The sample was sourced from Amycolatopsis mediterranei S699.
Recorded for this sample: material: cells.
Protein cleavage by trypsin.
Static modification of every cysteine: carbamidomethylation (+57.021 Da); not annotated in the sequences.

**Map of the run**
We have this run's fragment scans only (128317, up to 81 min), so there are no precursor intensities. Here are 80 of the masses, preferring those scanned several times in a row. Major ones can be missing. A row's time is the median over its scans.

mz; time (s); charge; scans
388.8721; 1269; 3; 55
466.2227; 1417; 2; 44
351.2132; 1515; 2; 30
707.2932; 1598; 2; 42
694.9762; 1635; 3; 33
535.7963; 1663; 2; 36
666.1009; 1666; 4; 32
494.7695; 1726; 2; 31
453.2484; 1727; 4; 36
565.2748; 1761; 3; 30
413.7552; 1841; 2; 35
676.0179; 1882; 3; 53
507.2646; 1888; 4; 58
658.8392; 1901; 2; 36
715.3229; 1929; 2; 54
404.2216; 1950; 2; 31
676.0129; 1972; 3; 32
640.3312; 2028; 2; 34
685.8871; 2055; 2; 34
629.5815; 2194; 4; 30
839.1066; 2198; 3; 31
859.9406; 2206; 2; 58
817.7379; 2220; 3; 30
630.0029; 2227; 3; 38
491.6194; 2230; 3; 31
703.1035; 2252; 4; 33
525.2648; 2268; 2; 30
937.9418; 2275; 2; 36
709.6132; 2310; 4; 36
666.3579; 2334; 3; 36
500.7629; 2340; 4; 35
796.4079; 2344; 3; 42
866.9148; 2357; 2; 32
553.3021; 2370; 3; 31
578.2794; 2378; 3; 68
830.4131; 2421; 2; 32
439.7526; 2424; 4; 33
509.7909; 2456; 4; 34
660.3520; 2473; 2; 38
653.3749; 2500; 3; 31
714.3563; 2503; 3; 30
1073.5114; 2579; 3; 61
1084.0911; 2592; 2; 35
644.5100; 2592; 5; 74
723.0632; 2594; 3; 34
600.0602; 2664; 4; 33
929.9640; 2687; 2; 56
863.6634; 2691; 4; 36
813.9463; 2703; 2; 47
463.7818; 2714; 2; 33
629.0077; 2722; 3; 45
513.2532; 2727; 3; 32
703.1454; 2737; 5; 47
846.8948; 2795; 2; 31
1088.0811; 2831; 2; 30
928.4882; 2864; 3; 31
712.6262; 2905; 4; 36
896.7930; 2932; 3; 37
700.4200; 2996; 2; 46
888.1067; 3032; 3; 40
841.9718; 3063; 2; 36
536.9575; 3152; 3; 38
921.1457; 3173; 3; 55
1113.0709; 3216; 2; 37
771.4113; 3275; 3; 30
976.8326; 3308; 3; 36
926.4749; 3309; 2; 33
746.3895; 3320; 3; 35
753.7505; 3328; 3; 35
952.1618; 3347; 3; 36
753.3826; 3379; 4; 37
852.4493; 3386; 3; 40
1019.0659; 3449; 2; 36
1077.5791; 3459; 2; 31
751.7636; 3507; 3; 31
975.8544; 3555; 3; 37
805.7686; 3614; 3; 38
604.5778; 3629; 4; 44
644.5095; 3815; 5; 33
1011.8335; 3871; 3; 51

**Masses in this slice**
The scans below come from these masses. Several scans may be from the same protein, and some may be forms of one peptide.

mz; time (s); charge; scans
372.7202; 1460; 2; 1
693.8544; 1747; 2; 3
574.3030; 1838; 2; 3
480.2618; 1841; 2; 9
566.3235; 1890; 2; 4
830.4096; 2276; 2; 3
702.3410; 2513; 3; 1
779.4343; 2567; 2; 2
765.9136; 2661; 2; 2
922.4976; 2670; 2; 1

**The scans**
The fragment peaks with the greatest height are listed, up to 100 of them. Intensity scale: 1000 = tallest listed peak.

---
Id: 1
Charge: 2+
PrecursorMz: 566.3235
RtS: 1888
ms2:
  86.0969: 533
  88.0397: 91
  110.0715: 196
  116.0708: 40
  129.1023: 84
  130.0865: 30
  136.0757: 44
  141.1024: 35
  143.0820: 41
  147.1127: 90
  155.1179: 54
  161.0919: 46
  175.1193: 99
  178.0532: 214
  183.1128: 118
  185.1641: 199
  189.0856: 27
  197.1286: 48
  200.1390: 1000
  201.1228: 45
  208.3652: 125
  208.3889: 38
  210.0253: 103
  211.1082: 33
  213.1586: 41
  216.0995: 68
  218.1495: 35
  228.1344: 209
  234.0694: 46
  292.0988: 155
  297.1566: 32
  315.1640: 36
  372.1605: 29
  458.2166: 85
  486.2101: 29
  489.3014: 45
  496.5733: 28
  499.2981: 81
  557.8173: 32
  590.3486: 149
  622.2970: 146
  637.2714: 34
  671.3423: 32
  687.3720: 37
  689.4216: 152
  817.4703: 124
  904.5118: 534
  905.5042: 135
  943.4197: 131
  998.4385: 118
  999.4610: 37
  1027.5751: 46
Proposed peptide: NISQVTTAVAK (0.99)
Source protein: Circadian input-output histidine kinase CikA (RAM_34820, A0A9R0P368)
Peak identities: {"y1": 147.1127, "y2": 218.1495, "y5": 489.3014, "y6": 590.3486, "y7": 689.4216, "y8": 817.4703, "y9": 904.5118, "b2": 228.1344, "b3": 315.1640, "y1-18": 129.1023, "y1-17": 130.0865, "y2-17": 201.1228, "b2-17": 211.1082, "b3-18": 297.1566, "a2": 200.1390, "prec-17^2": 557.8173, "internal SQ": 216.0995, "immonium L/I": 86.0969}

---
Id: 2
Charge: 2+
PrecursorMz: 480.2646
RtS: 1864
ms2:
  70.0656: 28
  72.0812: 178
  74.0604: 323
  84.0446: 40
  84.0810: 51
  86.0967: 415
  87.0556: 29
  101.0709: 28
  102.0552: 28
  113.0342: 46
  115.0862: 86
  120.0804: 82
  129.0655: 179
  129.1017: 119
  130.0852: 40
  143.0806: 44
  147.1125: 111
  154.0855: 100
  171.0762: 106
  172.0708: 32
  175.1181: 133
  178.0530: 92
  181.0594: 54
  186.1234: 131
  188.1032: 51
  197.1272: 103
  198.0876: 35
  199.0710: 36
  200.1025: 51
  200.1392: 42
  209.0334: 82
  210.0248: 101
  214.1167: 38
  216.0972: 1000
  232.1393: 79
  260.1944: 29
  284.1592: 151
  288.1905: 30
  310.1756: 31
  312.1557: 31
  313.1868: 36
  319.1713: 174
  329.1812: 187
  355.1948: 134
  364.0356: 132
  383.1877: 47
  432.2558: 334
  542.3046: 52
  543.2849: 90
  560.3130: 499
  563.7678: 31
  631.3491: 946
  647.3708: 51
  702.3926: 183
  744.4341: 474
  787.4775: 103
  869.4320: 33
Proposed peptide: TNLAQLSGR (0.90)
Source protein: Circadian input-output histidine kinase CikA (RAM_34820, A0A9R0P368)
Peak identities: {"y1": 175.1181, "y2": 232.1393, "y3": 319.1713, "y4": 432.2558, "y5": 560.3130, "y6": 631.3491, "y7": 744.4341, "b2": 216.0972, "b3": 329.1812, "y5-18": 542.3046, "y5-17": 543.2849, "b2-18": 198.0876, "b2-17": 199.0710, "b3-17": 312.1557, "b4-17": 383.1877, "a1": 74.0604, "a2": 188.1032, "internal AQ": 200.1025, "internal LAQ": 313.1868, "immonium Q-17": 84.0446, "immonium L/I": 86.0967, "immonium N": 87.0556, "immonium Q": 101.0709}

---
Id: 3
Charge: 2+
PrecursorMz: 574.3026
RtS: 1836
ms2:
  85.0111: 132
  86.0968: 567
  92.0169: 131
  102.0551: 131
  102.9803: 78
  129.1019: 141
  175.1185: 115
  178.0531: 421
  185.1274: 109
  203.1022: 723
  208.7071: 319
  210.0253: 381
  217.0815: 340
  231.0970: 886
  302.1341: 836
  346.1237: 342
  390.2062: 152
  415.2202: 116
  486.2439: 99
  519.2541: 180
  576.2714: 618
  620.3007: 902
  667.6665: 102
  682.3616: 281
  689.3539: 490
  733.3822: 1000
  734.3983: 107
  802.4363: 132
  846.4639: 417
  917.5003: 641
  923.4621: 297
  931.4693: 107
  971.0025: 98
Proposed peptide: TEALLTESQR (0.99)
Source protein: Circadian input-output histidine kinase CikA (RAM_34820, A0A9R0P368)
Peak identities: {"y1": 175.1185, "y3": 390.2062, "y4": 519.2541, "y5": 620.3007, "y6": 733.3822, "y7": 846.4639, "y8": 917.5003, "b2": 231.0970, "b3": 302.1341, "b4": 415.2202, "a2": 203.1022, "internal AL": 185.1274, "internal ES": 217.0815, "immonium L/I": 86.0968, "immonium E": 102.0551}

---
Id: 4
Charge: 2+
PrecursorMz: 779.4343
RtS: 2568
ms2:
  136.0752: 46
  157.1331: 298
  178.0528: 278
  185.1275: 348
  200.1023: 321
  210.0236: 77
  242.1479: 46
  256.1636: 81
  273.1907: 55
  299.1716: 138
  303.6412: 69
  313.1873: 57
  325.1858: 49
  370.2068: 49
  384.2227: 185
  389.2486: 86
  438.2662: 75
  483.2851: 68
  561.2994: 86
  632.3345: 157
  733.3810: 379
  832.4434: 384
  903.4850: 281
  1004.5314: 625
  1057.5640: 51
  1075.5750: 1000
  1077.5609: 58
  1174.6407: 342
Proposed peptide: AIAQVATAVTAGDLTR (0.99)
Source protein: Circadian input-output histidine kinase CikA (RAM_34820, A0A9R0P368)
Peak identities: {"y3": 389.2486, "y5": 561.2994, "y6": 632.3345, "y7": 733.3810, "y8": 832.4434, "y9": 903.4850, "y10": 1004.5314, "y11": 1075.5750, "y12": 1174.6407, "b2": 185.1275, "b3": 256.1636, "b4": 384.2227, "b5": 483.2851, "y11-18": 1057.5640, "a2": 157.1331, "internal AQ": 200.1023, "internal AQV": 299.1716, "internal IAQ": 313.1873, "internal AQVA": 370.2068}

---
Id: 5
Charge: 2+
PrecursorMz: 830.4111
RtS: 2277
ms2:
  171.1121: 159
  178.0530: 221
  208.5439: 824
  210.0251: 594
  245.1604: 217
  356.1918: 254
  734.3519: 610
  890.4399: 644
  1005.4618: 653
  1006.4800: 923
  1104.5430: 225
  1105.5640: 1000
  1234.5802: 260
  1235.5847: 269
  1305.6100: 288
Proposed peptide: LGGQAEVDGVSGTWQR (0.90)
Source protein: Circadian input-output histidine kinase CikA (RAM_34820, A0A9R0P368)
Peak identities: {"y6": 734.3519, "y8": 890.4399, "y9": 1005.4618, "y10": 1104.5430, "b2": 171.1121, "b4": 356.1918}

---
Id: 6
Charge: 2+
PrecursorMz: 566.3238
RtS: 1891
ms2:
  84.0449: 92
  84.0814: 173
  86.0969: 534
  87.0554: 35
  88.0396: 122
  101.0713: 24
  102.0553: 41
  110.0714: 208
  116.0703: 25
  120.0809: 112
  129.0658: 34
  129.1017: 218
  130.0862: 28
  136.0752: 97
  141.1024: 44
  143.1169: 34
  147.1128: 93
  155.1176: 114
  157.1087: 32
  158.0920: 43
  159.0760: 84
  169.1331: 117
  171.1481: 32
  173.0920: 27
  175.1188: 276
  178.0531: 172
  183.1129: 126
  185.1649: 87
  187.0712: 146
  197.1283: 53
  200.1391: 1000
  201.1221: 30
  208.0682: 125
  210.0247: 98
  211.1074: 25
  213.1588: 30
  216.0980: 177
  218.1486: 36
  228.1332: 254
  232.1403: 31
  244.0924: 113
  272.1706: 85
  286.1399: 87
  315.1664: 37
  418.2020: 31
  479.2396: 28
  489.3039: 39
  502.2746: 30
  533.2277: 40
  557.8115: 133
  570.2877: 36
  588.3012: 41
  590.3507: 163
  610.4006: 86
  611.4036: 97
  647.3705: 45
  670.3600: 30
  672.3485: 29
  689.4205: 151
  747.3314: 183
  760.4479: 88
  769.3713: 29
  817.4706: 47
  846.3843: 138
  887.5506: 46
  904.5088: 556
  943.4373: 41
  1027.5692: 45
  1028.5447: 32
The same precursor as scan 1 and at about the same time. Recurring here: scan 1's b3, y1, y2, y5, y6, y7, y8 and y9.
Proposed peptide: NISQVTTAVAK (0.99)
Source protein: Circadian input-output histidine kinase CikA (RAM_34820, A0A9R0P368)
Peak identities: {"y1": 147.1128, "y2": 218.1486, "y5": 489.3039, "y6": 590.3507, "y7": 689.4205, "y8": 817.4706, "y9": 904.5088, "b2": 228.1332, "b3": 315.1664, "y1-18": 129.1017, "y1-17": 130.0862, "y2-17": 201.1221, "b2-17": 211.1074, "a1": 87.0554, "a2": 200.1391, "prec-17^2": 557.8115, "internal TA": 173.0920, "internal SQ": 216.0980, "immonium Q-17": 84.0449, "immonium K-17": 84.0814, "immonium L/I": 86.0969, "immonium Q": 101.0713}
Probably co-isolated: DAVVDVDADGR (2+, m/z 566.27): y1 175.1188, b2 187.0712, y2 232.1403, b3 286.1399, y4 418.2020, y5 533.2277, y7 747.3314

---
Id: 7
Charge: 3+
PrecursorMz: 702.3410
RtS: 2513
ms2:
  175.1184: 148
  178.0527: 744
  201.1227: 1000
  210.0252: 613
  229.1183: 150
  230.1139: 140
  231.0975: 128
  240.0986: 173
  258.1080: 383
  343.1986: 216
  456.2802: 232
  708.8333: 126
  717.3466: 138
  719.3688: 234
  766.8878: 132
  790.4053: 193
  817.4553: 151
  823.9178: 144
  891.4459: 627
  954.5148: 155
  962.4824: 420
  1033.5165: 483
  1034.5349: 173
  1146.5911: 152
Proposed peptide: DLTENVNFM[Oxidation]AHNLTSQVR (0.90)
Source protein: Circadian input-output histidine kinase CikA (RAM_34820, A0A9R0P368)
Peak identities: {"y1": 175.1184, "y7": 817.4553, "y8": 954.5148, "y12^2": 717.3466, "y13^2": 766.8878, "y14^2": 823.9178, "b2": 229.1183, "y6-18^2": 343.1986, "y12-17^2": 708.8333, "a2": 201.1227}

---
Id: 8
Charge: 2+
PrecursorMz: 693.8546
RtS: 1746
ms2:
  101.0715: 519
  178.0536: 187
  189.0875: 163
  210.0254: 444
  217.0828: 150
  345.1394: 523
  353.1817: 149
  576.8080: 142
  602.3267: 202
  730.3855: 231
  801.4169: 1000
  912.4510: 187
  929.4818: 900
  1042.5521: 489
Proposed peptide: SEQLQAQQGELR (0.99)
Source protein: Circadian input-output histidine kinase CikA (RAM_34820, A0A9R0P368)
Peak identities: {"y5": 602.3267, "y6": 730.3855, "y7": 801.4169, "y8": 929.4818, "y9": 1042.5521, "b2": 217.0828, "b3": 345.1394, "y8-17": 912.4510, "y10-18^2": 576.8080, "a2": 189.0875, "immonium Q": 101.0715}

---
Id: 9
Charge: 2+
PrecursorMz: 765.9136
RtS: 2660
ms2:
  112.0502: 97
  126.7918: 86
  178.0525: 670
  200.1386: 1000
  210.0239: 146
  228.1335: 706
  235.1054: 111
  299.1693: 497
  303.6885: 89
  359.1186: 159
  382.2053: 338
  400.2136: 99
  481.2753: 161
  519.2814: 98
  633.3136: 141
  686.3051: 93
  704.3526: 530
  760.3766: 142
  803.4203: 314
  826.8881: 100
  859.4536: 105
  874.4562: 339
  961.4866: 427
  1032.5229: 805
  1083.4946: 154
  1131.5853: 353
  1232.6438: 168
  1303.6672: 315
Proposed peptide: NIATVASAVANGDLSK (0.99)
Source protein: Circadian input-output histidine kinase CikA (RAM_34820, A0A9R0P368)
Peak identities: {"y5": 519.2814, "y6": 633.3136, "y7": 704.3526, "y8": 803.4203, "y9": 874.4562, "y10": 961.4866, "y11": 1032.5229, "y12": 1131.5853, "y13": 1232.6438, "y14": 1303.6672, "b2": 228.1335, "b3": 299.1693, "b4": 400.2136, "b4-18": 382.2053, "b5-18": 481.2753, "a2": 200.1386}

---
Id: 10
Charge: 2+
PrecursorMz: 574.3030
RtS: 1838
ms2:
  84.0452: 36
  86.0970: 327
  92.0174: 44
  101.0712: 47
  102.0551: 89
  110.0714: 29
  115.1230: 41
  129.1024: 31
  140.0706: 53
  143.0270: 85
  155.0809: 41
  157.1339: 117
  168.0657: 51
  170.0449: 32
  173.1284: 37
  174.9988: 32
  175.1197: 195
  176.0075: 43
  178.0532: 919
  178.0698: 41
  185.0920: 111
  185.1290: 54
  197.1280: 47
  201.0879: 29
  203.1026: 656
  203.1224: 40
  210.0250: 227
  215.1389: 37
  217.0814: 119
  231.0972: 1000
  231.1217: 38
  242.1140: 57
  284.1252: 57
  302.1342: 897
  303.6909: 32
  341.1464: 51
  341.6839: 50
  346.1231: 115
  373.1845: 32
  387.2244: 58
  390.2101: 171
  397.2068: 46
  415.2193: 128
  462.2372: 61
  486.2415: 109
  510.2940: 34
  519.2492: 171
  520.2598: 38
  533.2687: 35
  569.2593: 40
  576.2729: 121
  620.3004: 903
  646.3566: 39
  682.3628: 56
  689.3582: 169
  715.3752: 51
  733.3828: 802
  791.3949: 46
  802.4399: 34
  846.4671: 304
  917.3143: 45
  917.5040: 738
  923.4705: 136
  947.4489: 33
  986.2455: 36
Same precursor as scan 3 and at about the same time. The peaks in common include scan 3's b4, y1, y3, y4, y5, y6, y7 and y8.
Proposed peptide: TEALLTESQR (0.99)
Source protein: Circadian input-output histidine kinase CikA (RAM_34820, A0A9R0P368)
Peak identities: {"y1": 175.1197, "y3": 390.2101, "y4": 519.2492, "y5": 620.3004, "y6": 733.3828, "y7": 846.4671, "y8": 917.5040, "b2": 231.0972, "b3": 302.1342, "b4": 415.2193, "y3-17": 373.1845, "y6-18": 715.3752, "b3-18": 284.1252, "b4-18": 397.2068, "b5-18": 510.2940, "a2": 203.1026, "a4": 387.2244, "internal AL-28": 157.1339, "internal AL": 185.1290, "internal LT-18": 197.1280, "internal EA": 201.0879, "internal LT": 215.1389, "internal ES": 217.0814, "immonium E-18": 84.0452, "immonium L/I": 86.0970, "immonium Q": 101.0712, "immonium E": 102.0551}

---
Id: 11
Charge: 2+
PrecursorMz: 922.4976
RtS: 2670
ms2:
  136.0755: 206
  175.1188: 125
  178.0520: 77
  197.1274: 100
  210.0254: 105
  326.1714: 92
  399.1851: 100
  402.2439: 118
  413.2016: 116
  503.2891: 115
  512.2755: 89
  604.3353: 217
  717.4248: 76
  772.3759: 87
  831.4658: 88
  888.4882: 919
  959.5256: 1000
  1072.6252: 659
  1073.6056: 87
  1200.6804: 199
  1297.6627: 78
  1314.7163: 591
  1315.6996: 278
Proposed peptide: LTESVNQLAGNLTTQVR (0.99)
Source protein: Circadian input-output histidine kinase CikA (RAM_34820, A0A9R0P368)
Peak identities: {"y1": 175.1188, "y3": 402.2439, "y4": 503.2891, "y5": 604.3353, "y6": 717.4248, "y7": 831.4658, "y8": 888.4882, "y9": 959.5256, "y10": 1072.6252, "y11": 1200.6804, "y12": 1314.7163, "b7": 772.3759, "y12-17": 1297.6627, "b2-18": 197.1274, "b3-18": 326.1714, "b4-18": 413.2016, "b5-18": 512.2755}

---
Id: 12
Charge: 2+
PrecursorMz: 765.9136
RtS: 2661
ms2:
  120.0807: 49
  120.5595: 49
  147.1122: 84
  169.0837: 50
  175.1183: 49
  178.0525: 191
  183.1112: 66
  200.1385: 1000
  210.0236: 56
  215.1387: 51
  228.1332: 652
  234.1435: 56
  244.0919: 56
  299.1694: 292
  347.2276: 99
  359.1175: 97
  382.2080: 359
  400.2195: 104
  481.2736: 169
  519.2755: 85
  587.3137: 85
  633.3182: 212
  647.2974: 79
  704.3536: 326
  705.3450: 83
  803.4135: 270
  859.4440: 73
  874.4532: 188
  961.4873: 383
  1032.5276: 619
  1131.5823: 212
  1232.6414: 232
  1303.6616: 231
Same precursor as scan 9 and at about the same time. Shared peaks include scan 9's y6, y7, y8, y9, y10, y11, y12 and y13.
Proposed peptide: NIATVASAVANGDLSK (0.99)
Source protein: Circadian input-output histidine kinase CikA (RAM_34820, A0A9R0P368)
Peak identities: {"y1": 147.1122, "y2": 234.1435, "y3": 347.2276, "y5": 519.2755, "y6": 633.3182, "y7": 704.3536, "y8": 803.4135, "y9": 874.4532, "y10": 961.4873, "y11": 1032.5276, "y12": 1131.5823, "y13": 1232.6414, "b2": 228.1332, "b3": 299.1694, "b4": 400.2195, "b4-18": 382.2080, "b5-18": 481.2736, "a2": 200.1385}

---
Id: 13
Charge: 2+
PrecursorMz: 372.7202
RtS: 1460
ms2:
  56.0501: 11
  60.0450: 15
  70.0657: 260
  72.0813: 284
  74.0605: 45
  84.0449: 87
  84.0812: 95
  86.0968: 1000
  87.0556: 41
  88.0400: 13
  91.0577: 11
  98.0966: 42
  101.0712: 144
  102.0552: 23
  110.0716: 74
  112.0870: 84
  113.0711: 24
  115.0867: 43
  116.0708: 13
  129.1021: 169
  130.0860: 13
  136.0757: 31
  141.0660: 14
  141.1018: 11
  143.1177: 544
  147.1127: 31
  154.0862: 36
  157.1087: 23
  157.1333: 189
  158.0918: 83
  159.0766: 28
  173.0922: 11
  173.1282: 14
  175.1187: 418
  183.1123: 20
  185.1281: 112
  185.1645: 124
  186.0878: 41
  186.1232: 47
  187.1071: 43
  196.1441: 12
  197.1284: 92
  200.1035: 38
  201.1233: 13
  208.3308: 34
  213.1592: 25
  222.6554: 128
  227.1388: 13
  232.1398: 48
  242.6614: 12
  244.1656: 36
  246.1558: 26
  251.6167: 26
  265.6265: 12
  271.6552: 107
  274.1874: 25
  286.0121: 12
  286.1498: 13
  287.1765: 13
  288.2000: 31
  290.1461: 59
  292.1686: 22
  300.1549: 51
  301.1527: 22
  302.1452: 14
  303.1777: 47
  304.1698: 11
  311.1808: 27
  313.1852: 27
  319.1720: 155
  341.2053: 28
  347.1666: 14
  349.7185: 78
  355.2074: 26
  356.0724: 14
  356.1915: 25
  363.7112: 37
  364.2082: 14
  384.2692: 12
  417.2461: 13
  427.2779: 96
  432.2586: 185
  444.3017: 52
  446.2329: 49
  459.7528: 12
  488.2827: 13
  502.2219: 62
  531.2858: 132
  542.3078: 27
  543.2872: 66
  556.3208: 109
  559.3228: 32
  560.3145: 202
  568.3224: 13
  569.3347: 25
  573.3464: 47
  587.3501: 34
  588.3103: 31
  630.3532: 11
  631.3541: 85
Relative to scan 2, this peptide measures about 215.09 Da lighter. The peaks in common include that scan's y1, y2, y3, y4, y5 and y6.
Proposed peptide: LAQLSGR (0.70); alternatively LAQISGR (0.20)
Source protein: Circadian input-output histidine kinase CikA (RAM_34820, A0A9R0P368)
Peak identities (top candidate): {"y1": 175.1187, "y2": 232.1398, "y3": 319.1720, "y4": 432.2586, "y5": 560.3145, "y6": 631.3541, "b2": 185.1281, "b3": 313.1852, "y1-18": 157.1087, "y1-17": 158.0918, "y3-17": 302.1452, "y5-18": 542.3078, "y5-17": 543.2872, "y5-18^2": 271.6552, "a2": 157.1333, "prec-17^2": 364.2082, "immonium S": 60.0450, "immonium Q-17": 84.0449, "immonium L/I": 86.0968, "immonium Q": 101.0712, "immonium R-17": 112.0870}

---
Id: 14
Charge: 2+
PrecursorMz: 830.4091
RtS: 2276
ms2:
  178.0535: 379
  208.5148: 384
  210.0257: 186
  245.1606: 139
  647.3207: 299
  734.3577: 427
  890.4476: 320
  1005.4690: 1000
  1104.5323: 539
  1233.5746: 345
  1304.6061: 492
The same precursor as scan 5 and at about the same time. Recurring here: that scan's y6, y8, y9 and y10.
Proposed peptide: LGGQAEVDGVSGTWQR (0.90)
Source protein: Circadian input-output histidine kinase CikA (RAM_34820, A0A9R0P368)
Peak identities: {"y5": 647.3207, "y6": 734.3577, "y8": 890.4476, "y9": 1005.4690, "y10": 1104.5323, "y11": 1233.5746, "y12": 1304.6061}

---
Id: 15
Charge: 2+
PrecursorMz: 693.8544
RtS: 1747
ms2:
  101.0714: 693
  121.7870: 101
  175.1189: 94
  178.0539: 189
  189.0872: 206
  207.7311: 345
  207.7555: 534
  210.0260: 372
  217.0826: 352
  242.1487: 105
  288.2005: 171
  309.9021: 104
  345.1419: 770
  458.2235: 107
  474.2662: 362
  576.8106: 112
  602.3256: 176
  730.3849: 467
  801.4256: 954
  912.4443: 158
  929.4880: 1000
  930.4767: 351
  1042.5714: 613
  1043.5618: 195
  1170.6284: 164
The same precursor as scan 8 and at about the same time. Recurring here: scan 8's b2, b3, y5, y6, y7, y8 and y9.
Proposed peptide: SEQLQAQQGELR (0.99)
Source protein: Circadian input-output histidine kinase CikA (RAM_34820, A0A9R0P368)
Peak identities: {"y1": 175.1189, "y2": 288.2005, "y4": 474.2662, "y5": 602.3256, "y6": 730.3849, "y7": 801.4256, "y8": 929.4880, "y9": 1042.5714, "y10": 1170.6284, "b2": 217.0826, "b3": 345.1419, "b4": 458.2235, "y8-17": 912.4443, "y10-18^2": 576.8106, "a2": 189.0872, "internal QL": 242.1487, "immonium Q": 101.0714}

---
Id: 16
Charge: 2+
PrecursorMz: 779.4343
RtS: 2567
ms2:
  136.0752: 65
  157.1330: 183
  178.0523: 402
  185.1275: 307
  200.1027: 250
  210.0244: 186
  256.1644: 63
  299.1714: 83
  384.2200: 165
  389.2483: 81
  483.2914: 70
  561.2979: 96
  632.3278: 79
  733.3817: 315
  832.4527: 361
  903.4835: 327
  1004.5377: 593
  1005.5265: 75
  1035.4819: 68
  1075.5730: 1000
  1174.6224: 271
The same precursor as scan 4 and at about the same time. The peaks in common include that scan's y5, y6, y7, y8, y9, y10, y11 and y12.
Proposed peptide: AIAQVATAVTAGDLTR (0.99)
Source protein: Circadian input-output histidine kinase CikA (RAM_34820, A0A9R0P368)
Peak identities: {"y3": 389.2483, "y5": 561.2979, "y6": 632.3278, "y7": 733.3817, "y8": 832.4527, "y9": 903.4835, "y10": 1004.5377, "y11": 1075.5730, "y12": 1174.6224, "b2": 185.1275, "b3": 256.1644, "b4": 384.2200, "b5": 483.2914, "a2": 157.1330, "internal AQ": 200.1027, "internal AQV": 299.1714}

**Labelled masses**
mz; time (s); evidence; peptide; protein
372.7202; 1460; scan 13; LAQLSGR (I or L uncertain); Circadian input-output histidine kinase CikA (A0A9R0P368)
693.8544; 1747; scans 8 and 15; SEQLQAQQGELR; Circadian input-output histidine kinase CikA (A0A9R0P368)
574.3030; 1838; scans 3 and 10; TEALLTESQR; Circadian input-output histidine kinase CikA (A0A9R0P368)
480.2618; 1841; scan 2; TNLAQLSGR; Circadian input-output histidine kinase CikA (A0A9R0P368)
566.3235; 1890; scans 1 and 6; NISQVTTAVAK; Circadian input-output histidine kinase CikA (A0A9R0P368)
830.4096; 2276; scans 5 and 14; LGGQAEVDGVSGTWQR; Circadian input-output histidine kinase CikA (A0A9R0P368)
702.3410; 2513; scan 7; DLTENVNFM[Oxidation]AHNLTSQVR; Circadian input-output histidine kinase CikA (A0A9R0P368)
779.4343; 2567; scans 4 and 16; AIAQVATAVTAGDLTR; Circadian input-output histidine kinase CikA (A0A9R0P368)
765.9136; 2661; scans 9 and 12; NIATVASAVANGDLSK; Circadian input-output histidine kinase CikA (A0A9R0P368)
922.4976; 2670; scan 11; LTESVNQLAGNLTTQVR; Circadian input-output histidine kinase CikA (A0A9R0P368)

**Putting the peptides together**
- Scans 1, 2, 3, 4, 5, 6, 7, 8, 9, 10, 11, 12, 13, 14, 15 and 16: 10 peptides of Circadian input-output histidine kinase CikA (RAM_34820, A0A9R0P368). These scans cover residues 663-678, 737-765, 814-862, 901-909, 1060-1069 and 1078-1089 of its 1546 residues.